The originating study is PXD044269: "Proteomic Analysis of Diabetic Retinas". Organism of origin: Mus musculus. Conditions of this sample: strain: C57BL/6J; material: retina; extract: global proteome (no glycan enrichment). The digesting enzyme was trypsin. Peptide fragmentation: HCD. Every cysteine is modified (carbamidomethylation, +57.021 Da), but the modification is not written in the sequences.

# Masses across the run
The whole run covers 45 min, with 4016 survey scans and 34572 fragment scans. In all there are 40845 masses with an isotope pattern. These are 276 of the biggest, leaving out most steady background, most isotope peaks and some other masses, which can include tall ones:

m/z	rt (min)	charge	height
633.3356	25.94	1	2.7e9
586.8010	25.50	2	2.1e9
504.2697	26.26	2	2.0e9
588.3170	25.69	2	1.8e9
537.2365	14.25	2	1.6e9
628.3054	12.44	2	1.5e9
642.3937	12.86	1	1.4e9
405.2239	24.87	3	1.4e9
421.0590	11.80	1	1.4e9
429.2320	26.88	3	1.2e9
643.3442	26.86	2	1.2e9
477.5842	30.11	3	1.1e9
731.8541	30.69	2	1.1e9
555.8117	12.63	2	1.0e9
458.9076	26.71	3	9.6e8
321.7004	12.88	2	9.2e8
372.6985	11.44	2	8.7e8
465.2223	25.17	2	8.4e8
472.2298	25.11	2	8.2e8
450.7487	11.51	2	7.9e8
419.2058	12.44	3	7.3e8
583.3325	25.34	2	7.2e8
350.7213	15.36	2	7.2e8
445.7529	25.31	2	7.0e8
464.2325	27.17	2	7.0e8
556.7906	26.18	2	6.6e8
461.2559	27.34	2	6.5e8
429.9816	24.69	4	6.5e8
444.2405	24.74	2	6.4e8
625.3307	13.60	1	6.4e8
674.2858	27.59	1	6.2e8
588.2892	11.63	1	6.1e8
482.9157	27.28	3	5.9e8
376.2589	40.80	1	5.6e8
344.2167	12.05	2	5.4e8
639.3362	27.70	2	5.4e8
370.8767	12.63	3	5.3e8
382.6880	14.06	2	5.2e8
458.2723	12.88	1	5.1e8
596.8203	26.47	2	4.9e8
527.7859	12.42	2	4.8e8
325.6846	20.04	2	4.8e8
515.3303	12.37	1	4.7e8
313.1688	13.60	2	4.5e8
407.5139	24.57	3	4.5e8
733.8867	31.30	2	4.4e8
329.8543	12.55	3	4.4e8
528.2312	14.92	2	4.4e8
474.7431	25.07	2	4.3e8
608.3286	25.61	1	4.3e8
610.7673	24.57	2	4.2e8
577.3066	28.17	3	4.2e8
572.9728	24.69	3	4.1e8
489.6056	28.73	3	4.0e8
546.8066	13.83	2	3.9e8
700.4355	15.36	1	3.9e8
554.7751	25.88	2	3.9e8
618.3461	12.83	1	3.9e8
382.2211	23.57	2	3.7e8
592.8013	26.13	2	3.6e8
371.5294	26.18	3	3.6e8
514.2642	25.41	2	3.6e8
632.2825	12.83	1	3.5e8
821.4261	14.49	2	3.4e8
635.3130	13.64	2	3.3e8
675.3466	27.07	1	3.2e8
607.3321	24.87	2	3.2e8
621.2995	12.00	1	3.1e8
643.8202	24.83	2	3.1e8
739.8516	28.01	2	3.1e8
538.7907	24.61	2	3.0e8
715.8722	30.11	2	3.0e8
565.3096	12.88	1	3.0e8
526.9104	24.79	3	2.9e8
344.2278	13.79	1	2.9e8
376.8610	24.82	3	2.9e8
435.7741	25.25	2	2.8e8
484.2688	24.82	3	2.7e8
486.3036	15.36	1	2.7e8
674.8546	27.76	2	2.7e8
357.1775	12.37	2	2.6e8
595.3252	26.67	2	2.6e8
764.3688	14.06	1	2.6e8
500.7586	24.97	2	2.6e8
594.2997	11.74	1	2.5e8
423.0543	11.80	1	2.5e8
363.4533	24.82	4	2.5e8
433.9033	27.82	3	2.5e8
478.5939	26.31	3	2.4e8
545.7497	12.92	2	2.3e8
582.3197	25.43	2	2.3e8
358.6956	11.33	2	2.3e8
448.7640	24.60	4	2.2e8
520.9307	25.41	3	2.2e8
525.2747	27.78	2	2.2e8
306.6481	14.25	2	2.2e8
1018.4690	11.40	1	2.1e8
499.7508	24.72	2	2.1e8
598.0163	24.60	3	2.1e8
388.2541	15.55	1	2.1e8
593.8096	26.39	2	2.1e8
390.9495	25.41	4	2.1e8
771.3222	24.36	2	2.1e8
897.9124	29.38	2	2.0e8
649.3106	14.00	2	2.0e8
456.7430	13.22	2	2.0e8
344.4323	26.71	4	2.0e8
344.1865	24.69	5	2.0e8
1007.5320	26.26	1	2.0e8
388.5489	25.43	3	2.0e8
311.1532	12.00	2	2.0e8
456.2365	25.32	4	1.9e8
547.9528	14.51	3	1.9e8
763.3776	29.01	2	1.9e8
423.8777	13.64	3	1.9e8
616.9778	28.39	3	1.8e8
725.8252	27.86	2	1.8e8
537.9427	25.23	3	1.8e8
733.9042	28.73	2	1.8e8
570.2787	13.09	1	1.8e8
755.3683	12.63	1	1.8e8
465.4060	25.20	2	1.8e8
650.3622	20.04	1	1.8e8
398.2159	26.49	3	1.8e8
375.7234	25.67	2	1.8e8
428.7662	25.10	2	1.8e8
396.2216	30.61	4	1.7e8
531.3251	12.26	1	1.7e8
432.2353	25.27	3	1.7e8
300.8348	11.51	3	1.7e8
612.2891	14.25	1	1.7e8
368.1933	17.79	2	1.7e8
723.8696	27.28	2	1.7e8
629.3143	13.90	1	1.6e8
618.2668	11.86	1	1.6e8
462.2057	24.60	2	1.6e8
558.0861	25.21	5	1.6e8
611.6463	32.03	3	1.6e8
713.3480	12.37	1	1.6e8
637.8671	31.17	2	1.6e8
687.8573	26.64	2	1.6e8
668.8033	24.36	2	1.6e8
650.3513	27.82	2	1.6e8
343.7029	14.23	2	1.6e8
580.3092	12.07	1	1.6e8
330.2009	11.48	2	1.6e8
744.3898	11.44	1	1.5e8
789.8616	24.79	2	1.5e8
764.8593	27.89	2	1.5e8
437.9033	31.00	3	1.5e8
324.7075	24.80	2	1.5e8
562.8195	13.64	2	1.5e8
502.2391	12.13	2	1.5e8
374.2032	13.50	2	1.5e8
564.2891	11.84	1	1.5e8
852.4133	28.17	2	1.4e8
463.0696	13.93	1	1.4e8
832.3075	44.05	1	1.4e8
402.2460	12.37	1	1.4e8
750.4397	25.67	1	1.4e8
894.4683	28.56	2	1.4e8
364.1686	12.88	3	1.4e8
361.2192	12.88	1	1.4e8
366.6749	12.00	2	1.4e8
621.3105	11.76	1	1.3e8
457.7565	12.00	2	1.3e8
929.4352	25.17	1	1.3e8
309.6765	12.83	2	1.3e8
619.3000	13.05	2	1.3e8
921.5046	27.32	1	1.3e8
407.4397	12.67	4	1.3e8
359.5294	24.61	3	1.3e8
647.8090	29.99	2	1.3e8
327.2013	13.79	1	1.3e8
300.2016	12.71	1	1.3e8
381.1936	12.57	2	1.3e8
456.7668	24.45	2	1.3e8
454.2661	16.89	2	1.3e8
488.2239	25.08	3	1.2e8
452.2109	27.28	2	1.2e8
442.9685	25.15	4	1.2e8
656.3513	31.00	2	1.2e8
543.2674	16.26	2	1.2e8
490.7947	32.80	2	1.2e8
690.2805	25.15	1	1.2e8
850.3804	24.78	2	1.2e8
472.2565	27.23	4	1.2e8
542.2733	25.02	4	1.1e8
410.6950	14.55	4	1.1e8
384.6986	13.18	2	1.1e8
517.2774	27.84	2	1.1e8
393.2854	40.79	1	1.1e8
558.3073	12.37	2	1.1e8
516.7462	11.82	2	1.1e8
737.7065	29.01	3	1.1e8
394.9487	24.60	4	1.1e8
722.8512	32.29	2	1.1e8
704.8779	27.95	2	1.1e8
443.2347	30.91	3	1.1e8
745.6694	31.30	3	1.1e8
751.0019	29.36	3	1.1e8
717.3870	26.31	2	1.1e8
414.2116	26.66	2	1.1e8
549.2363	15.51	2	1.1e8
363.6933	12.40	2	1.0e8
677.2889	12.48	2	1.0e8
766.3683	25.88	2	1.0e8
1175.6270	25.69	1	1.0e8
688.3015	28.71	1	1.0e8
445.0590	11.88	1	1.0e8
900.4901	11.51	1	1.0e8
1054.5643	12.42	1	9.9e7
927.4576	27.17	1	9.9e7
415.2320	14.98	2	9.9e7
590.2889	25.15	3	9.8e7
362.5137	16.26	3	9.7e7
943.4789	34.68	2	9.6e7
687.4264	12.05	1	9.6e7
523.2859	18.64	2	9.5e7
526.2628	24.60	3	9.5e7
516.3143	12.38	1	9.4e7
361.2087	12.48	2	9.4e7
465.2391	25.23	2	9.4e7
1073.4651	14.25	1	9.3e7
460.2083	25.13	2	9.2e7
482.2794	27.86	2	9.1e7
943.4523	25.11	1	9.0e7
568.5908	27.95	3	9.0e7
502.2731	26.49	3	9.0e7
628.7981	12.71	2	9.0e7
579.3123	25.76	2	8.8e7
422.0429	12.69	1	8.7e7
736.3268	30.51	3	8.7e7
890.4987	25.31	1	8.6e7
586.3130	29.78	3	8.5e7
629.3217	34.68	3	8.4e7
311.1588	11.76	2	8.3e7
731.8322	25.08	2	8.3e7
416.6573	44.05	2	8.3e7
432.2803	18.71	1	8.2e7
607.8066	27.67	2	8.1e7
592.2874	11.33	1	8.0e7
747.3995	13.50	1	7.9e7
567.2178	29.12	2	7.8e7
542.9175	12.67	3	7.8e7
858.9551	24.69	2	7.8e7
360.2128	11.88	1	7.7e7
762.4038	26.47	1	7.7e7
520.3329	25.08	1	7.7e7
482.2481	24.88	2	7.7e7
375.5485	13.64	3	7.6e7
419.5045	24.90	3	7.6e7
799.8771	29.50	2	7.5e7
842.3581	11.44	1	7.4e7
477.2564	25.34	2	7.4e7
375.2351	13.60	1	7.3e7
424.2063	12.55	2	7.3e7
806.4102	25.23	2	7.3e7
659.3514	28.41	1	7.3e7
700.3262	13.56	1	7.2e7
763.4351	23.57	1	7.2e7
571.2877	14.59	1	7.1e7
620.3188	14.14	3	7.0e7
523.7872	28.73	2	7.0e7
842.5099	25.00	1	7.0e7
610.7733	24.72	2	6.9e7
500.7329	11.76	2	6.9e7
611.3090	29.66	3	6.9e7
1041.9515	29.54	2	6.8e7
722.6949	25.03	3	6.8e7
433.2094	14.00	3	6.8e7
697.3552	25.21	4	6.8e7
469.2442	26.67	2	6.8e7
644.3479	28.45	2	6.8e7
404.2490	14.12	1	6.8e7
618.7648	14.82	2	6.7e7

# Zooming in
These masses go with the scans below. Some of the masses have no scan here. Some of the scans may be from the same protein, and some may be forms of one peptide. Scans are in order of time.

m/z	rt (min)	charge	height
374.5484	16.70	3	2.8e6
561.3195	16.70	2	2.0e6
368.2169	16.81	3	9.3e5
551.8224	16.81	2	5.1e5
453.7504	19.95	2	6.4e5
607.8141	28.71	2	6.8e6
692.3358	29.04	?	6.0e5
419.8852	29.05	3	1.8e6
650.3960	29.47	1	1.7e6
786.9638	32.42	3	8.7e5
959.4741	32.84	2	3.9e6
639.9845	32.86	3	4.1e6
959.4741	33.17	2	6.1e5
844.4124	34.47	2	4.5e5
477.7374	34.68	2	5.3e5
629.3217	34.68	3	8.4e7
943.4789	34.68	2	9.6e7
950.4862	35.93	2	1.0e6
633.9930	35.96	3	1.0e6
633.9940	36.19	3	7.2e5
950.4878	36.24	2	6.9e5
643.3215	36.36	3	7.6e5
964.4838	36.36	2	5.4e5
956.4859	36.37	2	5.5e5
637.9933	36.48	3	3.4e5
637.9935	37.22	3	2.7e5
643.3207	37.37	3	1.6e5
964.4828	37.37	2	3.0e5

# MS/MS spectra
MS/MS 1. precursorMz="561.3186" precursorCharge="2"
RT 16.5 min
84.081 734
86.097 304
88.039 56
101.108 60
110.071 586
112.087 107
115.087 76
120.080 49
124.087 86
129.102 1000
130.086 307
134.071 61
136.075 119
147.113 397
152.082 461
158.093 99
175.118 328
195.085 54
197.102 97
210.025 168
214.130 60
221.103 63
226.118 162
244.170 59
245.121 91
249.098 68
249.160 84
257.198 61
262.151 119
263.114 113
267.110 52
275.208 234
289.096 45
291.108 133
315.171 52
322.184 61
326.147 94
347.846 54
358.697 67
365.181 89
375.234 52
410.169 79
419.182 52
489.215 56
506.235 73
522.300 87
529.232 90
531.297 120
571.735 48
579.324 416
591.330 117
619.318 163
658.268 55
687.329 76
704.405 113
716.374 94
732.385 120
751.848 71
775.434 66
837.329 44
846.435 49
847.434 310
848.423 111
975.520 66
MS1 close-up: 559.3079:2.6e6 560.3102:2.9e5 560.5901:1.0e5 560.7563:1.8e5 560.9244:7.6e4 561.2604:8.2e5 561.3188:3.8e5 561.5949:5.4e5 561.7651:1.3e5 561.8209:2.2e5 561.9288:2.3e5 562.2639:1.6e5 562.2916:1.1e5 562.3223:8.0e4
Fragment annotation:
m/z 84.081: imm. K-NH3
m/z 86.097: imm. L/I
m/z 88.039: imm. D
m/z 101.108: imm. K
m/z 112.087: imm. R-NH3
m/z 129.102: y1-H2O+
m/z 130.086: y1-NH3+
m/z 136.075: imm. Y
m/z 147.113: y1+
m/z 197.102: b2-NH3+
m/z 214.130: b2+
m/z 257.198: y2-H2O+
m/z 275.208: y2+
m/z 326.147: b3-NH3+
m/z 506.235: b4+
m/z 619.318: b5+
m/z 847.434: b7+
m/z 975.520: b8+
Likeliest peptide: GRQ[+0.9840]YLLDKK (high)
From: Gamma-crystallin S (Crygs, O35486)

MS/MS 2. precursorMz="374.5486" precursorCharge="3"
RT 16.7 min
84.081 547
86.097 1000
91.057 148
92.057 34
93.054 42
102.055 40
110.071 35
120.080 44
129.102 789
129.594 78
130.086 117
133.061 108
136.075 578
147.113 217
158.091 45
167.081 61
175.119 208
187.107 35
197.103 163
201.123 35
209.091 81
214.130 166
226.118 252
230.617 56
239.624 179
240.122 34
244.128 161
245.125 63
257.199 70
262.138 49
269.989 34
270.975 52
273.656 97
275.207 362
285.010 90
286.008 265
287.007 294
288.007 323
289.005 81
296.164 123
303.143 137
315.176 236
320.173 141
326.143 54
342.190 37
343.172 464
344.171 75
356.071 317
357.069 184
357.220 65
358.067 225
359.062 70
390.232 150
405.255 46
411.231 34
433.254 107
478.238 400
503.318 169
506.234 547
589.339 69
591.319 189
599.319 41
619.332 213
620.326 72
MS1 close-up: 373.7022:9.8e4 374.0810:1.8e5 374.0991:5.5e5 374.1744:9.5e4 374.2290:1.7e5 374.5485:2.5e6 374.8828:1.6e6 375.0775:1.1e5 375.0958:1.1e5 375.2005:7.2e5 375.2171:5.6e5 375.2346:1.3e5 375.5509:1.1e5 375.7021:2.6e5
Same neutral mass as scan 1, in a different charge state and at about the same time. Recurring here: scan 1's b2+, b4+, y1+ and y2+.
Fragment annotation:
m/z 84.081: imm. K-NH3
m/z 86.097: imm. L/I
m/z 129.102: y1-H2O+
m/z 129.594: y2-NH3++
m/z 130.086: y1-NH3+
m/z 136.075: imm. Y
m/z 147.113: y1+
m/z 187.107: y3-NH3++
m/z 197.103: b2-NH3+
m/z 214.130: b2+
m/z 244.128: internal DK
m/z 257.199: y2-H2O+
m/z 275.207: y2+
m/z 315.176: a3+
m/z 326.143: b3-NH3+
m/z 343.172: b3+
m/z 390.232: y3+
m/z 478.238: a4+
m/z 503.318: y4+
m/z 506.234: b4+
Likeliest peptide: GRQ[+0.9840]YLLDKK (high)
From: Gamma-crystallin S (Crygs, O35486)

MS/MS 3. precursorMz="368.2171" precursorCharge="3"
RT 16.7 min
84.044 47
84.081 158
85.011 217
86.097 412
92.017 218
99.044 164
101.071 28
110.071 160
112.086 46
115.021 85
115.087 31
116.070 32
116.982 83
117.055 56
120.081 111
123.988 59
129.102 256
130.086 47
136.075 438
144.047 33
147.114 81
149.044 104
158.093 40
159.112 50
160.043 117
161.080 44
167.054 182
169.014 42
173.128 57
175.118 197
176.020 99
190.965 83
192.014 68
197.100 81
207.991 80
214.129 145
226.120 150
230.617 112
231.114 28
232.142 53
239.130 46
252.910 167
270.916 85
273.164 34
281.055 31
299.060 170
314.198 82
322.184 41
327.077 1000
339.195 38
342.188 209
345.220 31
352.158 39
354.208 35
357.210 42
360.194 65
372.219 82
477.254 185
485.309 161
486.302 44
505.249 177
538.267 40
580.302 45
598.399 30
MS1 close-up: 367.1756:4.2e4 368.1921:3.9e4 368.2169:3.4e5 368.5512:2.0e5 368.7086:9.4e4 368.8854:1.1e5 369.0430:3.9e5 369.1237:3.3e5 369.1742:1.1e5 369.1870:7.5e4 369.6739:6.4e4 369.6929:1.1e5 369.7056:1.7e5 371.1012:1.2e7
Fragment annotation:
m/z 84.044: imm. Q-NH3
m/z 84.081: imm. K-NH3
m/z 86.097: imm. L/I
m/z 101.071: imm. Q
m/z 112.086: imm. R-NH3
m/z 129.102: y1-H2O+
m/z 130.086: y1-NH3+
m/z 136.075: imm. Y
m/z 147.114: y1+
m/z 197.100: b2-NH3+
m/z 214.129: b2+
m/z 314.198: a3+
m/z 342.188: b3+
m/z 354.208: y3-H2O+
m/z 357.210: b6-H2O++
m/z 372.219: y3+
m/z 477.254: a4+
m/z 485.309: y4+
m/z 505.249: b4+
m/z 598.399: y5+
Likeliest peptide: GRQYLLD[-18.0106]KK (fairly high)
From: Gamma-crystallin S (Crygs, O35486)

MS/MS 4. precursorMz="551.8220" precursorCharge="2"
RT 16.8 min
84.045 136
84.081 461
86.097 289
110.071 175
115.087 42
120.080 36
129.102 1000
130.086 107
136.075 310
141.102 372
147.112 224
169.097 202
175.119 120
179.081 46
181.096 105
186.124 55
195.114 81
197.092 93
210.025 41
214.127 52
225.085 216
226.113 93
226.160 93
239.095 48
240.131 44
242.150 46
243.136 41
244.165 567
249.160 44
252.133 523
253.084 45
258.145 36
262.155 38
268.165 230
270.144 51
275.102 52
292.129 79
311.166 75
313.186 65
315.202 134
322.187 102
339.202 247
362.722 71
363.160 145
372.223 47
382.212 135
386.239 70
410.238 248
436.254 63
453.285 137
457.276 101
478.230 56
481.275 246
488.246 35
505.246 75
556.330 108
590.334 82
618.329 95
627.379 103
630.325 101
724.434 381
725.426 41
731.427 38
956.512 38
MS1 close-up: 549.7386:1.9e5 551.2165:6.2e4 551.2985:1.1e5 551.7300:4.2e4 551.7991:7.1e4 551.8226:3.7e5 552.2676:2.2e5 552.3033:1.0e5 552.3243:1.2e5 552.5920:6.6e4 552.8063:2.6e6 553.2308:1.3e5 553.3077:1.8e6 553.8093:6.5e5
Fragment annotation:
m/z 84.045: imm. Q-NH3
m/z 84.081: imm. K-NH3
m/z 86.097: imm. L/I
m/z 129.102: y1-H2O+
m/z 130.086: y1-NH3+
m/z 136.075: imm. Y
m/z 147.112: y1+
m/z 214.127: b2+
m/z 372.223: y3+
m/z 436.254: y7-H2O++
m/z 505.246: b4+
m/z 590.334: a5+
m/z 618.329: b5+
m/z 731.427: b6+
m/z 956.512: b8+
Likeliest peptide: GRQYLLD[-18.0106]KK (low)
From: Gamma-crystallin S (Crygs, O35486), if the peptide is right

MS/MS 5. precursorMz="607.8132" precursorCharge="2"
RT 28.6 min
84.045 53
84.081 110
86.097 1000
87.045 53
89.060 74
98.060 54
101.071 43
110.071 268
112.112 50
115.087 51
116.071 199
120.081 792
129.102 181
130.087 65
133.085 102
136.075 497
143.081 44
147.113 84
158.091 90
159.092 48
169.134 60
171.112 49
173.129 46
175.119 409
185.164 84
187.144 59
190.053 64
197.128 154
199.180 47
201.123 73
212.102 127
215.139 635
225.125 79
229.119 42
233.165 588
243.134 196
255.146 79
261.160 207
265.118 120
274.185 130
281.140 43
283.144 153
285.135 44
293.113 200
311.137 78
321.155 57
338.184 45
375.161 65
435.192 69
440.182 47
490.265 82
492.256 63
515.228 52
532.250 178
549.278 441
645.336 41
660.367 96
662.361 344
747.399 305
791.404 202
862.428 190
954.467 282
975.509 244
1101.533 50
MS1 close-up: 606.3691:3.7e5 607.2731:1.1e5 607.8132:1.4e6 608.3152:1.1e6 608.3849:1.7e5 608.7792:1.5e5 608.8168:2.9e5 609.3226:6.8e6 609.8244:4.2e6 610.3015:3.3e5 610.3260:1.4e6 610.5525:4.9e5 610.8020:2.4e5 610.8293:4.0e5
Fragment annotation:
m/z 84.045: imm. E-H2O
m/z 86.097: imm. L/I
m/z 120.081: imm. F
m/z 136.075: imm. Y
m/z 158.091: y1-NH3+
m/z 175.119: y1+
m/z 212.102: internal PN
m/z 215.139: internal EL-CO
m/z 225.125: internal EL-H2O
m/z 233.165: a2+
m/z 243.134: internal EL
m/z 261.160: b2+
m/z 265.118: internal YE-CO
m/z 283.144: internal FY-CO
m/z 293.113: internal YE
m/z 311.137: internal FY
m/z 321.155: y2-NH3+
m/z 338.184: y2+
m/z 440.182: internal FYE
m/z 532.250: y4-NH3+
m/z 549.278: y4+
m/z 645.336: y5-NH3+
m/z 662.361: y5+
m/z 791.404: y6+
m/z 954.467: y7+
m/z 1101.533: y8+
Likeliest peptide: IFYELPNYR (high)
From: Gamma-crystallin S (Crygs, O35486)

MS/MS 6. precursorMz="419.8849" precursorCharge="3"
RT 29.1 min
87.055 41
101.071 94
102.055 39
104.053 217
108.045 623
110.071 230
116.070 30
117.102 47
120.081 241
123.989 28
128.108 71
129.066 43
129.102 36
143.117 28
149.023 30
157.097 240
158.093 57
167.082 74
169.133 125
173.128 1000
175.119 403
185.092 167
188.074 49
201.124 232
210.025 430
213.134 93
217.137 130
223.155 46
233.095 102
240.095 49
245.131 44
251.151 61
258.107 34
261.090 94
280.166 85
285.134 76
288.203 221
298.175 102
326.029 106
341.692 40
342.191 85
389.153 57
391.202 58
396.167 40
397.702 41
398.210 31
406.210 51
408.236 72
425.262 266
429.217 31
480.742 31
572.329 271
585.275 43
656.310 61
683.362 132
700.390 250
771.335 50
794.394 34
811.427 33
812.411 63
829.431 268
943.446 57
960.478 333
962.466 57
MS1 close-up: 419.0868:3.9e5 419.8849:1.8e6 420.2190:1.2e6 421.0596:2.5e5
Fragment annotation:
m/z 101.071: imm. Q
m/z 102.055: imm. E
m/z 104.053: imm. M
m/z 110.071: imm. H
m/z 120.081: imm. F
m/z 157.097: a2+
m/z 158.093: y1-NH3+
m/z 167.082: b2-H2O+
m/z 173.128: internal SI-CO
m/z 175.119: y1+
m/z 185.092: b2+
m/z 201.124: internal SI
m/z 213.134: y3++
m/z 217.137: internal IM-CO
m/z 223.155: internal HL-CO
m/z 233.095: internal ME-CO
m/z 245.131: internal IM
m/z 251.151: internal HL
m/z 258.107: internal EQ
m/z 261.090: internal ME
m/z 280.166: b3-H2O+
m/z 285.134: internal FH
m/z 288.203: y2+
m/z 298.175: b3+
m/z 406.210: y6-H2O++
m/z 408.236: y3-NH3+
m/z 425.262: y3+
m/z 429.217: b4+
m/z 480.742: y7++
m/z 572.329: y4+
m/z 683.362: y5-NH3+
m/z 700.390: y5+
m/z 811.427: y6-H2O+
m/z 812.411: y6-NH3+
m/z 829.431: y6+
m/z 943.446: y7-NH3+
m/z 960.478: y7+
Likeliest peptide: PSIMEQFHLR (high)
From: Gamma-crystallin S (Crygs, O35486)

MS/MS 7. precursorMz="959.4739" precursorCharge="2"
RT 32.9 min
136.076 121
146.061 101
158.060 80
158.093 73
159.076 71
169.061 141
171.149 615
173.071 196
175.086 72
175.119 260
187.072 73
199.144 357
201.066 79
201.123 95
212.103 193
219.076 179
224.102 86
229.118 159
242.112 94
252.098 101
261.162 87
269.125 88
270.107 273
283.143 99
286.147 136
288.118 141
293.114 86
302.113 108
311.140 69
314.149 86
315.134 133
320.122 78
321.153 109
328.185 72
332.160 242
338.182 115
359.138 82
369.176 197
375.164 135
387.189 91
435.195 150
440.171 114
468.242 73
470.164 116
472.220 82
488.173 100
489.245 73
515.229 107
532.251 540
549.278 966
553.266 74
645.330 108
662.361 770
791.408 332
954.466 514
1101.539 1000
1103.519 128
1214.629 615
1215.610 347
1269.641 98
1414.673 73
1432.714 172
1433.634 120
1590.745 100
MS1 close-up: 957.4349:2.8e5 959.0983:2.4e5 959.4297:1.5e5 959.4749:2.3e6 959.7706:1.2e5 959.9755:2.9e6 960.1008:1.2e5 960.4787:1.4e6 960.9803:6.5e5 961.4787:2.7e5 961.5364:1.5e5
Relative to scan 5, the neutral mass is about 703.32 Da heavier. Recurring here: scan 5's y1+, y2+, y4+, y5+, y6+, y7+ and y8+.
Fragment annotation:
m/z 136.076: imm. Y
m/z 158.093: y1-NH3+
m/z 159.076: internal GT
m/z 169.061: internal EG-H2O
m/z 171.149: a2+
m/z 175.119: y1+
m/z 187.072: internal EG
m/z 199.144: b2+
m/z 201.123: internal VE-CO
m/z 212.103: internal PN
m/z 229.118: internal VE
m/z 261.162: internal IF
m/z 270.107: internal EGT-H2O
m/z 283.143: internal FY-CO
m/z 288.118: internal EGT
m/z 293.114: internal YE
m/z 302.113: internal TW[+31.9898]-H2O
m/z 311.140: internal FY
m/z 320.122: internal TW[+31.9898]
m/z 321.153: y2-NH3+
m/z 328.185: b3+
m/z 332.160: internal W[+31.9898]I
m/z 338.182: y2+
m/z 375.164: internal PNY
m/z 387.189: internal VEGT
m/z 435.195: y3-NH3+
m/z 468.242: b5-H2O+
m/z 532.251: y4-NH3+
m/z 549.278: y4+
m/z 553.266: internal IFYE
m/z 645.330: y5-NH3+
m/z 662.361: y5+
m/z 791.408: y6+
m/z 954.466: y7+
m/z 1101.539: y8+
m/z 1214.629: y9+
m/z 1414.673: y10-H2O+
m/z 1590.745: y12+
Likeliest peptide: VVEGTW[+31.9898]IFYELPNYR (fairly high)
From: Gamma-crystallin S (Crygs, O35486)

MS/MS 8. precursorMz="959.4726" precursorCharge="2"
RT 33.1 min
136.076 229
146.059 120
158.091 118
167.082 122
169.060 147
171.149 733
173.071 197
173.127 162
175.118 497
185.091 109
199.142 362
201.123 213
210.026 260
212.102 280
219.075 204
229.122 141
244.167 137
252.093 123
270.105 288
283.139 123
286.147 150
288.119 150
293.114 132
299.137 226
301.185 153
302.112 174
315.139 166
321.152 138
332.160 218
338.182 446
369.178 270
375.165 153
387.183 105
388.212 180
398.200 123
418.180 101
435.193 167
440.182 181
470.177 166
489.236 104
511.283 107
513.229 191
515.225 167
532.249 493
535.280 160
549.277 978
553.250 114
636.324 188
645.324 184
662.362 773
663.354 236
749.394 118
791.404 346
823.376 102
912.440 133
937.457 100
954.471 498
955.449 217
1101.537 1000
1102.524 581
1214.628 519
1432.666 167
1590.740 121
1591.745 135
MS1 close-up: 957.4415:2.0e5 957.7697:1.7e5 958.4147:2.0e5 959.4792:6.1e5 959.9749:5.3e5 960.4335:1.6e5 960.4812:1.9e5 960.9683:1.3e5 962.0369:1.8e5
The same precursor as scan 7 and at about the same time. Recurring here: that scan's y2+, y4+, y5+, y6+, y7+, y8+, y9+ and y12+.
Fragment annotation:
m/z 136.076: imm. Y
m/z 158.091: y1-NH3+
m/z 171.149: a2+
m/z 175.118: y1+
m/z 199.142: b2+
m/z 212.102: internal PN
m/z 288.119: internal EGT
m/z 293.114: internal YE
m/z 321.152: y2-NH3+
m/z 332.160: internal W[+31.9898]I
m/z 338.182: y2+
m/z 375.165: internal PNY
m/z 435.193: y3-NH3+
m/z 440.182: internal FYE
m/z 532.249: y4-NH3+
m/z 549.277: y4+
m/z 645.324: y5-NH3+
m/z 662.362: y5+
m/z 791.404: y6+
m/z 954.471: y7+
m/z 1101.537: y8+
m/z 1214.628: y9+
m/z 1590.740: y12+
m/z 1591.745: y12+ 13C
Likeliest peptide: VVEGTW[+31.9898]IFYELPNYR (fairly high)
From: Gamma-crystallin S (Crygs, O35486)

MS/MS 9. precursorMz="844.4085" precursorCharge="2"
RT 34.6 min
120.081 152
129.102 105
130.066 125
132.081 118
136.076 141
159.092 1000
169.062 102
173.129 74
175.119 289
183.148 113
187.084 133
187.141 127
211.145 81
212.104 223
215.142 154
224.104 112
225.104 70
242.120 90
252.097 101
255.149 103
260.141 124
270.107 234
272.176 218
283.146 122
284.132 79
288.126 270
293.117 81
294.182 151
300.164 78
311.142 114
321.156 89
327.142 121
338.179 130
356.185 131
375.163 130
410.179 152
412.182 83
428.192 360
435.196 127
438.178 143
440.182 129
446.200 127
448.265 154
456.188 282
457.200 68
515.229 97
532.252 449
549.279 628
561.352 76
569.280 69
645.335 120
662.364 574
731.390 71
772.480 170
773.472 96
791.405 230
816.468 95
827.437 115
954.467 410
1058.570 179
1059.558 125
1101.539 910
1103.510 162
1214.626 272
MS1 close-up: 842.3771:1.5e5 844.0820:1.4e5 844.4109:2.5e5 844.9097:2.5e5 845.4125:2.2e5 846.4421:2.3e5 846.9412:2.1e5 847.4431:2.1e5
Relative to scan 5, this peptide measures about 473.19 Da heavier. The peaks in common include scan 5's y1+, y2+, y4+, y5+, y6+, y7+ and y8+.
Fragment annotation:
m/z 120.081: imm. F
m/z 136.076: imm. Y
m/z 159.092: imm. W
m/z 169.062: b2-H2O+
m/z 175.119: y1+
m/z 183.148: internal LP-CO
m/z 211.145: internal LP
m/z 212.104: internal PN
m/z 270.107: b3-H2O+
m/z 283.146: internal FY-CO
m/z 311.142: internal FY
m/z 321.156: y2-NH3+
m/z 338.179: y2+
m/z 435.196: y3-NH3+
m/z 440.182: internal FYE
m/z 456.188: b4-H2O+
m/z 532.252: y4-NH3+
m/z 549.279: y4+
m/z 645.335: y5-NH3+
m/z 662.364: y5+
m/z 791.405: y6+
m/z 954.467: y7+
m/z 1101.539: y8+
m/z 1214.626: y9+
Likeliest peptide: EGTWIFYELPNYR (high)
From: Gamma-crystallin S (Crygs, O35486)

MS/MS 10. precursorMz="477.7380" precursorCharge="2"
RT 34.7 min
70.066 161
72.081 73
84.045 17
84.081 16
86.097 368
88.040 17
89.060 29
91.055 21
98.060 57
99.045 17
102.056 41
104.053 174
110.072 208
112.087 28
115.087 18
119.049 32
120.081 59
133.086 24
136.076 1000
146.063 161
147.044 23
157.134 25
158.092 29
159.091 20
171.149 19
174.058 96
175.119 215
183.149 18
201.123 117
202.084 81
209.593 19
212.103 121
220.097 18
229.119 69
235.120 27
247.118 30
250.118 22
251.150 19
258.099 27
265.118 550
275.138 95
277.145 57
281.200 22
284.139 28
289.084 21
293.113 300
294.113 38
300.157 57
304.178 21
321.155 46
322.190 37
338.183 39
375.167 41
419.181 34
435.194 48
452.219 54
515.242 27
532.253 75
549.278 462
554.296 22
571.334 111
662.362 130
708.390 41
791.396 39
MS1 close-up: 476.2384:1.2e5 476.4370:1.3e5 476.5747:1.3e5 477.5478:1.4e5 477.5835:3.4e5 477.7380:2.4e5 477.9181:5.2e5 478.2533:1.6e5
Against scan 5, this peptide measures about 260.15 Da lighter. Shared peaks include that scan's y1+, y2+, y4+, y5+ and y6+.
Fragment annotation:
m/z 70.066: imm. P
m/z 84.045: imm. E-H2O
m/z 86.097: imm. L/I
m/z 102.056: imm. E
m/z 112.087: imm. R-NH3
m/z 136.076: imm. Y
m/z 158.092: y1-NH3+
m/z 175.119: y1+
m/z 212.103: internal PN
m/z 265.118: a2+
m/z 275.138: y4++
m/z 293.113: b2+
m/z 321.155: y2-NH3+
m/z 338.183: y2+
m/z 375.167: internal PNY
m/z 435.194: y3-NH3+
m/z 452.219: y3+
m/z 532.253: y4-NH3+
m/z 549.278: y4+
m/z 662.362: y5+
m/z 791.396: y6+
Likeliest peptide: YELPNYR (high)
From: Gamma-crystallin S (Crygs, O35486)

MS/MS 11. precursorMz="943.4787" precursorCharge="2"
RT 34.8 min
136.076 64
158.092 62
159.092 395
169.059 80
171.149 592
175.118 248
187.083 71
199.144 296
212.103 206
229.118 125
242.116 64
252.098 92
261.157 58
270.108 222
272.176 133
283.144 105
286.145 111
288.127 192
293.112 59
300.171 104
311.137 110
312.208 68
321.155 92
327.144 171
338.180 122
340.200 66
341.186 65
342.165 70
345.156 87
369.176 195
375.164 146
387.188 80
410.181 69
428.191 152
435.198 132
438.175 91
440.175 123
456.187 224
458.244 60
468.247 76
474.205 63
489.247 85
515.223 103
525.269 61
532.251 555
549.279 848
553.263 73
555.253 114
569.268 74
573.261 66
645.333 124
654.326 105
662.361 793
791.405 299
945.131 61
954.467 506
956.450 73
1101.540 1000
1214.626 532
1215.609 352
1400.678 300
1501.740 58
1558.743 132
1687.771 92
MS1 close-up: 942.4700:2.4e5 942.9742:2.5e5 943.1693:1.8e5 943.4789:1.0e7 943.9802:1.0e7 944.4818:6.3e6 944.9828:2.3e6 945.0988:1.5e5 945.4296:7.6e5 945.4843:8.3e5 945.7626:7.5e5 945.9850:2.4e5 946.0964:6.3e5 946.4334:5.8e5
Against scan 8, the neutral mass is about 31.99 Da lighter. Recurring here: that scan's y1+, y2+, y4+, y5+, y6+, y7+, y8+ and y9+. Shifted by that mass: that scan's y12+ to 1558.743.
Fragment annotation:
m/z 136.076: imm. Y
m/z 158.092: y1-NH3+
m/z 159.092: imm. W
m/z 171.149: a2+
m/z 175.118: y1+
m/z 199.144: b2+
m/z 212.103: internal PN
m/z 229.118: internal VE
m/z 272.176: internal WI-CO
m/z 283.144: internal FY-CO
m/z 293.112: internal YE
m/z 300.171: internal WI
m/z 311.137: internal FY
m/z 321.155: y2-NH3+
m/z 327.144: internal GTW-H2O
m/z 338.180: y2+
m/z 345.156: internal GTW
m/z 375.164: internal PNY
m/z 387.188: internal VEGT
m/z 435.198: y3-NH3+
m/z 468.247: b5-H2O+
m/z 532.251: y4-NH3+
m/z 549.279: y4+
m/z 553.263: internal IFYE
m/z 645.333: y5-NH3+
m/z 654.326: b6-H2O+
m/z 662.361: y5+
m/z 791.405: y6+
m/z 954.467: y7+
m/z 1101.540: y8+
m/z 1214.626: y9+
m/z 1400.678: y10+
m/z 1501.740: y11+
m/z 1558.743: y12+
Likeliest peptide: VVEGTWIFYELPNYR (high)
From: Gamma-crystallin S (Crygs, O35486)

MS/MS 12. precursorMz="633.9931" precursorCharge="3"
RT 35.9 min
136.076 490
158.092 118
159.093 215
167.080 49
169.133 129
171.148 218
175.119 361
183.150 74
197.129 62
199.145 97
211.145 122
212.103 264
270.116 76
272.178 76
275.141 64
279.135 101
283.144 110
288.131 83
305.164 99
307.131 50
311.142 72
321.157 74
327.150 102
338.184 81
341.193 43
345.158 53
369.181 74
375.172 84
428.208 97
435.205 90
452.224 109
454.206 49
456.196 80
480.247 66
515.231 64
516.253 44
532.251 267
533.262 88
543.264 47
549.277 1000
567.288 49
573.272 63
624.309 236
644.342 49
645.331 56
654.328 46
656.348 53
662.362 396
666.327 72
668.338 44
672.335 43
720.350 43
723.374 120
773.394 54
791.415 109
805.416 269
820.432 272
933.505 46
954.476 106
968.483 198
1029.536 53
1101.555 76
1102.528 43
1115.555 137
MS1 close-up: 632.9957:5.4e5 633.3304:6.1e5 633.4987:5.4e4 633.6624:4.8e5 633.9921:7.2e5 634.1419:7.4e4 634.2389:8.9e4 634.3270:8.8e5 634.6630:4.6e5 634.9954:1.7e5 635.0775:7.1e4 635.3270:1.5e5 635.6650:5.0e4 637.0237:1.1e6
Compared with scan 11, this peptide measures about 14.01 Da heavier. Shared peaks include scan 11's b2+, y1+, y2+, y4+ and y5+. Shifted by that mass: that scan's y6+ to 805.416, y7+ to 968.483, y8+ to 1115.555.
Fragment annotation:
m/z 136.076: imm. Y
m/z 158.092: y1-NH3+
m/z 159.093: imm. W
m/z 171.148: a2+
m/z 175.119: y1+
m/z 183.150: internal LP-CO
m/z 199.145: b2+
m/z 211.145: internal LP
m/z 212.103: internal PN
m/z 275.141: y4++
m/z 321.157: y2-NH3+
m/z 338.184: y2+
m/z 345.158: internal GTW
m/z 435.205: y3-NH3+
m/z 452.224: y3+
m/z 532.251: y4-NH3+
m/z 549.277: y4+
m/z 644.342: a6+
m/z 645.331: y5-NH3+
m/z 654.328: b6-H2O+
m/z 662.362: y5+
m/z 672.335: b6+
m/z 805.416: y6+
m/z 968.483: y7+
m/z 1115.555: y8+
Likeliest peptide: VVEGTWIFYE[+14.0157]LPNYR (fairly high)
From: Gamma-crystallin S (Crygs, O35486)

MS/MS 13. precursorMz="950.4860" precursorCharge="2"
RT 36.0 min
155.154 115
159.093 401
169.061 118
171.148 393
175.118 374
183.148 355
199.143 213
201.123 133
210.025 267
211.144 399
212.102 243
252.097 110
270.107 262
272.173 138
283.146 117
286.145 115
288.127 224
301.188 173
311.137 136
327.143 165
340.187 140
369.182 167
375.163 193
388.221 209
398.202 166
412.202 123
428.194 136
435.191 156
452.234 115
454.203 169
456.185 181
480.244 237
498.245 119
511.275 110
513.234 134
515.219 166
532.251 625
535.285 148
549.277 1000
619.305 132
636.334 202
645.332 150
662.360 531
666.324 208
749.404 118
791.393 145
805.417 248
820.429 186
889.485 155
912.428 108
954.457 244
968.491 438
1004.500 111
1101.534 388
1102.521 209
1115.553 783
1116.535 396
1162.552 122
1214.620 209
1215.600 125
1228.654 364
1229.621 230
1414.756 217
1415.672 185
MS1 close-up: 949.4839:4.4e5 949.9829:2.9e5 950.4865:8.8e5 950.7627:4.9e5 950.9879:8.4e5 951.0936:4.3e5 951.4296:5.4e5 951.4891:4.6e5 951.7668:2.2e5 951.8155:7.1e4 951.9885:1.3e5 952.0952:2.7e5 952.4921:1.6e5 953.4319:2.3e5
Same neutral mass as scan 12, in a different charge state and at about the same time. The peaks in common include scan 12's b2+, y1+, y4+, y5+, y6+, y7+ and y8+.
Fragment annotation:
m/z 159.093: imm. W
m/z 171.148: a2+
m/z 175.118: y1+
m/z 199.143: b2+
m/z 375.163: internal PNY
m/z 435.191: y3-NH3+
m/z 532.251: y4-NH3+
m/z 549.277: y4+
m/z 645.332: y5-NH3+
m/z 662.360: y5+
m/z 805.417: y6+
m/z 968.491: y7+
m/z 1115.553: y8+
Likeliest peptide: VVEGTWIFYE[+14.0157]LPNYR (medium); alternatively VVE[+14.0157]GTWIFYELPNYR (very low)
These differ only in where the modification sits.
From: Gamma-crystallin S (Crygs, O35486)

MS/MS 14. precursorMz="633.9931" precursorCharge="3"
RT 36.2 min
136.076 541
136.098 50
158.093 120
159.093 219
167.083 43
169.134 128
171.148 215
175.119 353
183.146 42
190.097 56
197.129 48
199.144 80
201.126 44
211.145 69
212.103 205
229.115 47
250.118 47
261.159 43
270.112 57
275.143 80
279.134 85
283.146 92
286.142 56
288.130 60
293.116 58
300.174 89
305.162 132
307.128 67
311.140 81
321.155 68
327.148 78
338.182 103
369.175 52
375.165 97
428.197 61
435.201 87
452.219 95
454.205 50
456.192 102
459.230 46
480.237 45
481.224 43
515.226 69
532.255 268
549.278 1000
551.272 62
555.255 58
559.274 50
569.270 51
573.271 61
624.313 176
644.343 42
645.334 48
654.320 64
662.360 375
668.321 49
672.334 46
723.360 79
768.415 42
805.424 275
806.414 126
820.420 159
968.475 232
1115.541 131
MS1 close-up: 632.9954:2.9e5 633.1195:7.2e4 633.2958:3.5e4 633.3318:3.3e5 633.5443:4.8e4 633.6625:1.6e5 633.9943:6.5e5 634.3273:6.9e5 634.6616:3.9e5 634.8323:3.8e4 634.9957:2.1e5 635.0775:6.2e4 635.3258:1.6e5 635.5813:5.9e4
Same precursor as scan 12 and at about the same time. The peaks in common include scan 12's y2+, y3+, y4+, y4++, y5+, y6+, y7+ and y8+.
Fragment annotation:
m/z 136.076: imm. Y
m/z 158.093: y1-NH3+
m/z 159.093: imm. W
m/z 171.148: a2+
m/z 175.119: y1+
m/z 199.144: b2+
m/z 211.145: internal LP
m/z 212.103: internal PN
m/z 261.159: internal IF
m/z 275.143: y4++
m/z 279.134: internal YE[+14.0157]-CO
m/z 283.146: internal FY-CO
m/z 286.142: internal VEG
m/z 307.128: internal YE[+14.0157]
m/z 311.140: internal FY
m/z 321.155: y2-NH3+
m/z 338.182: y2+
m/z 375.165: internal PNY
m/z 435.201: y3-NH3+
m/z 452.219: y3+
m/z 532.255: y4-NH3+
m/z 549.278: y4+
m/z 644.343: a6+
m/z 645.334: y5-NH3+
m/z 654.320: b6-H2O+
m/z 662.360: y5+
m/z 672.334: b6+
m/z 805.424: y6+
m/z 968.475: y7+
m/z 1115.541: y8+
Likeliest peptide: VVEGTWIFYE[+14.0157]LPNYR (fairly high)
From: Gamma-crystallin S (Crygs, O35486)

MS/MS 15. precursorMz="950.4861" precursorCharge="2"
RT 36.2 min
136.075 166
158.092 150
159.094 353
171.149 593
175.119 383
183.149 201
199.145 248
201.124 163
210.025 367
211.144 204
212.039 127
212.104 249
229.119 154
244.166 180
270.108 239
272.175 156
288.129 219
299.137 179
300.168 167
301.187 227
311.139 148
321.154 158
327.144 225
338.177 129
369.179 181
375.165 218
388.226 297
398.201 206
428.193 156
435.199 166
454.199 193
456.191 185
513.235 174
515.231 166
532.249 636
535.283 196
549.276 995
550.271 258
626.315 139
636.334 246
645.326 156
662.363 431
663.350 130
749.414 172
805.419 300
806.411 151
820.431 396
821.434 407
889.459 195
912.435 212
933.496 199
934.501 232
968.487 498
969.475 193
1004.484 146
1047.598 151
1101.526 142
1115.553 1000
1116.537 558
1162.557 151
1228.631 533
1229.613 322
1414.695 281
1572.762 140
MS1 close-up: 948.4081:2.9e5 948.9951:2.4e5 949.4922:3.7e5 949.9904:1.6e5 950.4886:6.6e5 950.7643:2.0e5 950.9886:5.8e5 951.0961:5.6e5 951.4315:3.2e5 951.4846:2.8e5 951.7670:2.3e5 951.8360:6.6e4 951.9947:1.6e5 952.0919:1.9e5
Same neutral mass as scan 12, in a different charge state and at about the same time. Shared peaks include that scan's b2+, y1+, y2+, y4+, y5+, y6+, y7+ and y8+.
Fragment annotation:
m/z 136.075: imm. Y
m/z 158.092: y1-NH3+
m/z 159.094: imm. W
m/z 171.149: a2+
m/z 175.119: y1+
m/z 183.149: internal LP-CO
m/z 199.145: b2+
m/z 201.124: internal VE-CO
m/z 211.144: internal LP
m/z 212.104: internal PN
m/z 229.119: internal VE
m/z 272.175: internal WI-CO
m/z 300.168: internal WI
m/z 311.139: internal FY
m/z 321.154: y2-NH3+
m/z 338.177: y2+
m/z 375.165: internal PNY
m/z 435.199: y3-NH3+
m/z 454.199: internal FYE[+14.0157]
m/z 532.249: y4-NH3+
m/z 549.276: y4+
m/z 645.326: y5-NH3+
m/z 662.363: y5+
m/z 805.419: y6+
m/z 968.487: y7+
m/z 1115.553: y8+
m/z 1228.631: y9+
m/z 1414.695: y10+
m/z 1572.762: y12+
Likeliest peptide: VVEGTWIFYE[+14.0157]LPNYR (fairly high)
From: Gamma-crystallin S (Crygs, O35486)

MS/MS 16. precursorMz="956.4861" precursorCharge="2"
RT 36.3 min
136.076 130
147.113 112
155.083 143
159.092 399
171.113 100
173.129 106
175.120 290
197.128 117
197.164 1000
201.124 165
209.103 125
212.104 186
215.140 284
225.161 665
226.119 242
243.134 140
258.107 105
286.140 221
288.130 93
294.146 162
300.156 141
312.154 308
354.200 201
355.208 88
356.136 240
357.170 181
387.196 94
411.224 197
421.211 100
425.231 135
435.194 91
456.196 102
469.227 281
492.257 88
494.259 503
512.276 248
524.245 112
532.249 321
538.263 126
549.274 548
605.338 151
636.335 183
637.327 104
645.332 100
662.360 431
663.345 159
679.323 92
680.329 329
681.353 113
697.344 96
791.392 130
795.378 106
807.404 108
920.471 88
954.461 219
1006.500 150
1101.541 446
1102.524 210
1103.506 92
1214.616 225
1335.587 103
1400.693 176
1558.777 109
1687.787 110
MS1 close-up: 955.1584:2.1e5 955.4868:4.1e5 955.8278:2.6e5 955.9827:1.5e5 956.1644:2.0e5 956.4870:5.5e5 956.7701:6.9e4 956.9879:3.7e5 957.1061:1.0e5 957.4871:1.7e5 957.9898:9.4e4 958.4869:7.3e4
Compared with scan 11, the neutral mass is about 26.01 Da heavier. Shared peaks include scan 11's y4+, y5+, y6+, y7+, y8+, y9+, y10+ and y12+. Moved by the same mass: scan 11's b2+ to 225.161.
Fragment annotation:
m/z 136.076: imm. Y
m/z 159.092: imm. W
m/z 175.120: y1+
m/z 197.164: a2+
m/z 212.104: internal PN
m/z 215.140: internal EL-CO
m/z 225.161: b2+
m/z 243.134: internal EL
m/z 286.140: internal VEG
m/z 354.200: b3+
m/z 411.224: b4+
m/z 435.194: y3-NH3+
m/z 469.227: y7-NH3++
m/z 494.259: b5-H2O+
m/z 512.276: b5+
m/z 532.249: y4-NH3+
m/z 549.274: y4+
m/z 645.332: y5-NH3+
m/z 662.360: y5+
m/z 680.329: b6-H2O+
m/z 791.392: y6+
m/z 954.461: y7+
m/z 1101.541: y8+
m/z 1214.616: y9+
m/z 1400.693: y10+
m/z 1558.777: y12+
m/z 1687.787: y13+
Likeliest peptide: [+26.0157]-VVEGTWIFYELPNYR (fairly high)
From: Gamma-crystallin S (Crygs, O35486)

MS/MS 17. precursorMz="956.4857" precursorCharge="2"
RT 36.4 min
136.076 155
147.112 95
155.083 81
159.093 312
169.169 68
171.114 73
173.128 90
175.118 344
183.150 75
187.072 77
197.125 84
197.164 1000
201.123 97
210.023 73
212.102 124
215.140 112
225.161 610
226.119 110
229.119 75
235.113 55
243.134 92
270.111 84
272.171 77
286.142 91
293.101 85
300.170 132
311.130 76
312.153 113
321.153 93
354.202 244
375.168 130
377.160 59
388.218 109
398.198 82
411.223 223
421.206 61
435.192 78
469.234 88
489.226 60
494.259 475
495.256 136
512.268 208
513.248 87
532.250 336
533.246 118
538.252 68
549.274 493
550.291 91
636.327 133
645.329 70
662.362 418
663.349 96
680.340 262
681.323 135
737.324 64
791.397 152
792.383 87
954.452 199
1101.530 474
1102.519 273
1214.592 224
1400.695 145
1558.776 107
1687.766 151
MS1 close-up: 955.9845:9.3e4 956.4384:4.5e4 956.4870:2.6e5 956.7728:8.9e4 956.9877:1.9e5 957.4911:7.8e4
Same precursor as scan 16 and at about the same time. The peaks in common include that scan's y1+, y4+, y5+, y6+, y7+, y8+, y10+ and y12+.
Fragment annotation:
m/z 136.076: imm. Y
m/z 159.093: imm. W
m/z 175.118: y1+
m/z 187.072: internal EG
m/z 197.164: a2+
m/z 201.123: internal VE-CO
m/z 212.102: internal PN
m/z 215.140: internal EL-CO
m/z 225.161: b2+
m/z 229.119: internal VE
m/z 243.134: internal EL
m/z 300.170: internal WI
m/z 321.153: y2-NH3+
m/z 354.202: b3+
m/z 375.168: internal PNY
m/z 411.223: b4+
m/z 435.192: y3-NH3+
m/z 494.259: b5-H2O+
m/z 512.268: b5+
m/z 532.250: y4-NH3+
m/z 549.274: y4+
m/z 645.329: y5-NH3+
m/z 662.362: y5+
m/z 680.340: b6-H2O+
m/z 791.397: y6+
m/z 954.452: y7+
m/z 1101.530: y8+
m/z 1400.695: y10+
m/z 1558.776: y12+
Likeliest peptide: [+26.0157]-VVEGTWIFYELPNYR (fairly high)
From: Gamma-crystallin S (Crygs, O35486)

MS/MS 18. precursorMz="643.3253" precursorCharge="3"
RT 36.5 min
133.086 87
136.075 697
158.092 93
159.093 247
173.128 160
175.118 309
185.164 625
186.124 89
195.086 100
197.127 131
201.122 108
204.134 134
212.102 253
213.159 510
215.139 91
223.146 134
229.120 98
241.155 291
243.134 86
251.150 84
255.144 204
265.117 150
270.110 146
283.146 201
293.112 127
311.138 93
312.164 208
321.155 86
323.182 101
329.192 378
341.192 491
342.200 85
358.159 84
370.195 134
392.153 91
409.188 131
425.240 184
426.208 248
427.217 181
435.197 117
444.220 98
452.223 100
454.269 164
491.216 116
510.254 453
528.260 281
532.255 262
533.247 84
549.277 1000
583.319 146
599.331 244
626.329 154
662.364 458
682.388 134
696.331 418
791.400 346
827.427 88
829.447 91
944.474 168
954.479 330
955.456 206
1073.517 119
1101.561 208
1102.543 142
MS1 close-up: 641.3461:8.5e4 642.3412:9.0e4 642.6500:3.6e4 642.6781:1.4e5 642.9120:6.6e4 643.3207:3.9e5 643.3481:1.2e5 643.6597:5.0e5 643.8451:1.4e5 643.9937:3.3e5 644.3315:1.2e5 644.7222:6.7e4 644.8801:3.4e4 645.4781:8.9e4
Relative to scan 11, this peptide measures about 42.01 Da heavier. Shared peaks include scan 11's y1+, y4+, y5+ and y6+. Moved by the same mass: that scan's b2+ to 241.155.
Fragment annotation:
m/z 136.075: imm. Y
m/z 158.092: y1-NH3+
m/z 159.093: imm. W
m/z 175.118: y1+
m/z 212.102: internal PN
m/z 213.159: a2+
m/z 215.139: internal EL-CO
m/z 223.146: b2-H2O+
m/z 241.155: b2+
m/z 243.134: internal EL
m/z 265.117: internal YE-CO
m/z 293.112: internal YE
m/z 311.138: internal FY
m/z 321.155: y2-NH3+
m/z 342.200: a3+
m/z 370.195: b3+
m/z 427.217: b4+
m/z 435.197: y3-NH3+
m/z 452.223: y3+
m/z 510.254: b5-H2O+
m/z 528.260: b5+
m/z 532.255: y4-NH3+
m/z 549.277: y4+
m/z 662.364: y5+
m/z 696.331: b6-H2O+
m/z 791.400: y6+
m/z 827.427: b7+
Likeliest peptide: [+42.0106]-VVEGTWIFYELPNYR (fairly high)
From: Gamma-crystallin S (Crygs, O35486)

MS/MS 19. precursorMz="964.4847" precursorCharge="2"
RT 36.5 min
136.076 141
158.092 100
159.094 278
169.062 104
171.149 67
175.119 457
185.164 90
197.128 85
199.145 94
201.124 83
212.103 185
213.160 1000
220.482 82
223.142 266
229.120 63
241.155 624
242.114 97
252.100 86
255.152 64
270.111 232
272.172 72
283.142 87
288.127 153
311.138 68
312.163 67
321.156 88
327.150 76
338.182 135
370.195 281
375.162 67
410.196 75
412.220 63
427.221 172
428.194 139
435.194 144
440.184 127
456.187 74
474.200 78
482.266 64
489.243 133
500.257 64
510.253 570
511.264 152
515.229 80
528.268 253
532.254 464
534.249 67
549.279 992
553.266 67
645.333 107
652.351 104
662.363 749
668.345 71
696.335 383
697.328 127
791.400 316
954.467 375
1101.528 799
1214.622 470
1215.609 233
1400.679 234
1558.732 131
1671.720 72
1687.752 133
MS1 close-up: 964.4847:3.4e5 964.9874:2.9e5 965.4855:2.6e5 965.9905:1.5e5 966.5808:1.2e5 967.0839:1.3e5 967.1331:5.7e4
The same neutral mass as scan 18, at another charge and at about the same time. The peaks in common include scan 18's b2+, b3+, b4+, b5+, y1+, y4+, y5+ and y6+.
Fragment annotation:
m/z 136.076: imm. Y
m/z 158.092: y1-NH3+
m/z 159.094: imm. W
m/z 175.119: y1+
m/z 201.124: internal VE-CO
m/z 212.103: internal PN
m/z 213.160: a2+
m/z 223.142: b2-H2O+
m/z 229.120: internal VE
m/z 241.155: b2+
m/z 283.142: internal FY-CO
m/z 311.138: internal FY
m/z 321.156: y2-NH3+
m/z 338.182: y2+
m/z 370.195: b3+
m/z 427.221: b4+
m/z 435.194: y3-NH3+
m/z 440.184: internal FYE
m/z 474.200: internal EGTW
m/z 510.253: b5-H2O+
m/z 528.268: b5+
m/z 532.254: y4-NH3+
m/z 549.279: y4+
m/z 553.266: internal IFYE
m/z 645.333: y5-NH3+
m/z 662.363: y5+
m/z 696.335: b6-H2O+
m/z 791.400: y6+
m/z 954.467: y7+
m/z 1101.528: y8+
m/z 1214.622: y9+
Likeliest peptide: [+42.0106]-VVEGTWIFYELPNYR (fairly high)
From: Gamma-crystallin S (Crygs, O35486)

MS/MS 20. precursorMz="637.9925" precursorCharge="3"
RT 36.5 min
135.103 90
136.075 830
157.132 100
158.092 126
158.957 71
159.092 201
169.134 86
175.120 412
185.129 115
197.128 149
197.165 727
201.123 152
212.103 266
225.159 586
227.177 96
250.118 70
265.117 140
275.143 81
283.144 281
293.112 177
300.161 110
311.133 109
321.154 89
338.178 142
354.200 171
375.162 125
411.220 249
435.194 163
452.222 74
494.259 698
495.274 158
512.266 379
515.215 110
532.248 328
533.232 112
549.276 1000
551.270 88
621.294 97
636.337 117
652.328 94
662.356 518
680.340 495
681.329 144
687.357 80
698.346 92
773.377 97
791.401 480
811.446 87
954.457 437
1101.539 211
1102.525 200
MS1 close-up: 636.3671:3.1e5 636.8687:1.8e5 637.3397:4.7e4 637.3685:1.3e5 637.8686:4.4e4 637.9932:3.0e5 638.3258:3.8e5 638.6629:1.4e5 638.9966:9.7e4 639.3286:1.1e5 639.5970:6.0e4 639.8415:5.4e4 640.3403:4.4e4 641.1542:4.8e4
The same neutral mass as scan 17, at another charge and at about the same time. Recurring here: scan 17's b4+, b5+, y1+, y4+, y5+, y6+, y7+ and y8+.
Fragment annotation:
m/z 136.075: imm. Y
m/z 158.092: y1-NH3+
m/z 159.092: imm. W
m/z 175.120: y1+
m/z 197.165: a2+
m/z 212.103: internal PN
m/z 225.159: b2+
m/z 265.117: internal YE-CO
m/z 275.143: y4++
m/z 293.112: internal YE
m/z 321.154: y2-NH3+
m/z 338.178: y2+
m/z 354.200: b3+
m/z 375.162: internal PNY
m/z 411.220: b4+
m/z 435.194: y3-NH3+
m/z 452.222: y3+
m/z 494.259: b5-H2O+
m/z 512.266: b5+
m/z 532.248: y4-NH3+
m/z 549.276: y4+
m/z 551.270: y8++
m/z 662.356: y5+
m/z 680.340: b6-H2O+
m/z 698.346: b6+
m/z 773.377: y6-H2O+
m/z 791.401: y6+
m/z 811.446: b7+
m/z 954.457: y7+
m/z 1101.539: y8+
Likeliest peptide: [+26.0157]-VVEGTWIFYELPNYR (fairly high)
From: Gamma-crystallin S (Crygs, O35486)

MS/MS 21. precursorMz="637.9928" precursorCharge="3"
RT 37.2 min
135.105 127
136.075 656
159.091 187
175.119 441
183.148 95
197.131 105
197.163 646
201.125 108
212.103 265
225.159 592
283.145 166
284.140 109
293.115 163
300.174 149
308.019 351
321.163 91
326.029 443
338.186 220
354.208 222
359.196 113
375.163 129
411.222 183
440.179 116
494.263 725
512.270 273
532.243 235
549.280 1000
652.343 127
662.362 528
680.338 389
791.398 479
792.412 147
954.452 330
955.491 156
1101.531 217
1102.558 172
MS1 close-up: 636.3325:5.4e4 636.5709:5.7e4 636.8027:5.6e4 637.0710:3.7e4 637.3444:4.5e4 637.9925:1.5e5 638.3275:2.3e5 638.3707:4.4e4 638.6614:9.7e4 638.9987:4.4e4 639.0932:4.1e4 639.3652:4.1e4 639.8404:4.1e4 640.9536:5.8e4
Same neutral mass as scan 17, in a different charge state. The peaks in common include scan 17's b4+, b5+, y1+, y4+, y5+, y6+, y7+ and y8+.
Fragment annotation:
m/z 136.075: imm. Y
m/z 159.091: imm. W
m/z 175.119: y1+
m/z 197.163: a2+
m/z 212.103: internal PN
m/z 225.159: b2+
m/z 293.115: internal YE
m/z 338.186: y2+
m/z 354.208: b3+
m/z 375.163: internal PNY
m/z 411.222: b4+
m/z 440.179: internal FYE
m/z 494.263: b5-H2O+
m/z 512.270: b5+
m/z 532.243: y4-NH3+
m/z 549.280: y4+
m/z 662.362: y5+
m/z 680.338: b6-H2O+
m/z 791.398: y6+
m/z 954.452: y7+
m/z 1101.531: y8+
Likeliest peptide: [+26.0157]-VVEGTWIFYELPNYR (fairly high)
From: Gamma-crystallin S (Crygs, O35486)

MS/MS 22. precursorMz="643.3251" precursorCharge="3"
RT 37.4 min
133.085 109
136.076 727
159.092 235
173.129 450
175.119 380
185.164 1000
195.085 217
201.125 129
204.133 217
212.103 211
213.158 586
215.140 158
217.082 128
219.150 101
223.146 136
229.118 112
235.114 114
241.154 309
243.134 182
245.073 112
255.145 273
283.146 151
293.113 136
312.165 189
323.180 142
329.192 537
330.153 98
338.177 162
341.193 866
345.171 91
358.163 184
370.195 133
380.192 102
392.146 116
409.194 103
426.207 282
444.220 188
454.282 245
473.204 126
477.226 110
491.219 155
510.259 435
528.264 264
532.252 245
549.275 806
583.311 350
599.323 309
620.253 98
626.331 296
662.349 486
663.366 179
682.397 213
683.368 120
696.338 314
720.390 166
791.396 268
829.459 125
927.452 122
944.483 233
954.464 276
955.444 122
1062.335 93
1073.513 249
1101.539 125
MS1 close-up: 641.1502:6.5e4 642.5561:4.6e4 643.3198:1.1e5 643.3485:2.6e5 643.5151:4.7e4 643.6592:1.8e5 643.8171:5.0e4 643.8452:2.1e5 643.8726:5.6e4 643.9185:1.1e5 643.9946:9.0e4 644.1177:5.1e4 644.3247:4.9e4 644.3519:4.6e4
The same precursor as scan 18. The peaks in common include scan 18's b2+, b3+, b5+, y1+, y4+ and y6+.
Fragment annotation:
m/z 136.076: imm. Y
m/z 159.092: imm. W
m/z 175.119: y1+
m/z 213.158: a2+
m/z 223.146: b2-H2O+
m/z 241.154: b2+
m/z 338.177: y2+
m/z 370.195: b3+
m/z 510.259: b5-H2O+
m/z 528.264: b5+
m/z 532.252: y4-NH3+
m/z 549.275: y4+
m/z 696.338: b6-H2O+
m/z 791.396: y6+
m/z 954.464: y7+
m/z 1101.539: y8+
Likeliest peptide: [+42.0106]-VVEGTWIFYELPNYR (fairly high)
From: Gamma-crystallin S (Crygs, O35486)

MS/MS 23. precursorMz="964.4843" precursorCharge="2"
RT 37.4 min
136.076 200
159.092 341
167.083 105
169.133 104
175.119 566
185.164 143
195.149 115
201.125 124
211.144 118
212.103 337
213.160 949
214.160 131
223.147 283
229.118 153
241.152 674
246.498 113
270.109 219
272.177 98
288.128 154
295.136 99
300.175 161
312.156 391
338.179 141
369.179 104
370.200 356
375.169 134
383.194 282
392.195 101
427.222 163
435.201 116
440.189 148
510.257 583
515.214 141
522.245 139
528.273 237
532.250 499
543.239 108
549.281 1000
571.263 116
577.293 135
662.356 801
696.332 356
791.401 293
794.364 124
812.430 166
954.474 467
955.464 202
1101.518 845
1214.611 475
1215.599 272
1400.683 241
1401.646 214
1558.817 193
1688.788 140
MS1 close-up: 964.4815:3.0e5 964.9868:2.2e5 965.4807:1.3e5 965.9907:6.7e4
Same neutral mass as scan 18, in a different charge state. Shared peaks include that scan's b2+, b3+, b4+, b5+, y1+, y4+, y5+ and y6+.
Fragment annotation:
m/z 136.076: imm. Y
m/z 159.092: imm. W
m/z 175.119: y1+
m/z 201.125: internal VE-CO
m/z 211.144: internal LP
m/z 212.103: internal PN
m/z 213.160: a2+
m/z 223.147: b2-H2O+
m/z 229.118: internal VE
m/z 241.152: b2+
m/z 338.179: y2+
m/z 370.200: b3+
m/z 427.222: b4+
m/z 435.201: y3-NH3+
m/z 510.257: b5-H2O+
m/z 528.273: b5+
m/z 532.250: y4-NH3+
m/z 549.281: y4+
m/z 662.356: y5+
m/z 696.332: b6-H2O+
m/z 791.401: y6+
m/z 954.474: y7+
m/z 955.464: precursor-H2O++
m/z 1101.518: y8+
m/z 1214.611: y9+
m/z 1400.683: y10+
Likeliest peptide: [+42.0106]-VVEGTWIFYELPNYR (fairly high)
From: Gamma-crystallin S (Crygs, O35486)

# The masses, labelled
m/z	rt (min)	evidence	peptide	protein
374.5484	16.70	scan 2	GRQ[+0.9840]YLLDKK	Crygs
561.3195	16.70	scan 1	GRQ[+0.9840]YLLDKK	Crygs
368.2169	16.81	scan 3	GRQYLLD[-18.0106]KK	Crygs
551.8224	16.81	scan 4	GRQYLLD[-18.0106]KK (only a guess)	Crygs, if the peptide is right
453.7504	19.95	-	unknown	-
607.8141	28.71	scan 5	IFYELPNYR	Crygs
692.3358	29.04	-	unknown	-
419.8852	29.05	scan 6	PSIMEQFHLR	Crygs
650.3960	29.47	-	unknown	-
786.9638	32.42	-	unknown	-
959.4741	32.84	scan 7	VVEGTW[+31.9898]IFYELPNYR	Crygs
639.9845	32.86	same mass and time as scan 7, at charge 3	VVEGTW[+31.9898]IFYELPNYR	Crygs
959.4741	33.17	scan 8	VVEGTW[+31.9898]IFYELPNYR	Crygs
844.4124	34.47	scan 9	EGTWIFYELPNYR	Crygs
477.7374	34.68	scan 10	YELPNYR	Crygs
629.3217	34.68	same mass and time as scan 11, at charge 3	VVEGTWIFYELPNYR	Crygs
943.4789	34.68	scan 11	VVEGTWIFYELPNYR	Crygs
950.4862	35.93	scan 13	VVEGTWIFYE[+14.0157]LPNYR (site uncertain)	Crygs
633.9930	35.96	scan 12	VVEGTWIFYE[+14.0157]LPNYR	Crygs
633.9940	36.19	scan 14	VVEGTWIFYE[+14.0157]LPNYR	Crygs
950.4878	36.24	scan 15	VVEGTWIFYE[+14.0157]LPNYR	Crygs
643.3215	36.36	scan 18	[+42.0106]-VVEGTWIFYELPNYR	Crygs
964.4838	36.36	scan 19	[+42.0106]-VVEGTWIFYELPNYR	Crygs
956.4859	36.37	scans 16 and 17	[+26.0157]-VVEGTWIFYELPNYR	Crygs
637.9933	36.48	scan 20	[+26.0157]-VVEGTWIFYELPNYR	Crygs
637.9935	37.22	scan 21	[+26.0157]-VVEGTWIFYELPNYR	Crygs
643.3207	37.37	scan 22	[+42.0106]-VVEGTWIFYELPNYR	Crygs
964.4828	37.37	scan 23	[+42.0106]-VVEGTWIFYELPNYR	Crygs

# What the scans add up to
- Scans 1, 2, 3, 5, 6, 7, 8, 9, 10, 11, 12, 13, 14, 15, 16, 17, 18, 19, 20, 21, 22 and 23: 6 peptides of Gamma-crystallin S (Crygs, O35486). These scans cover residues 116-125 and 132-155 of its 178 residues. Scan 4 may belong here too.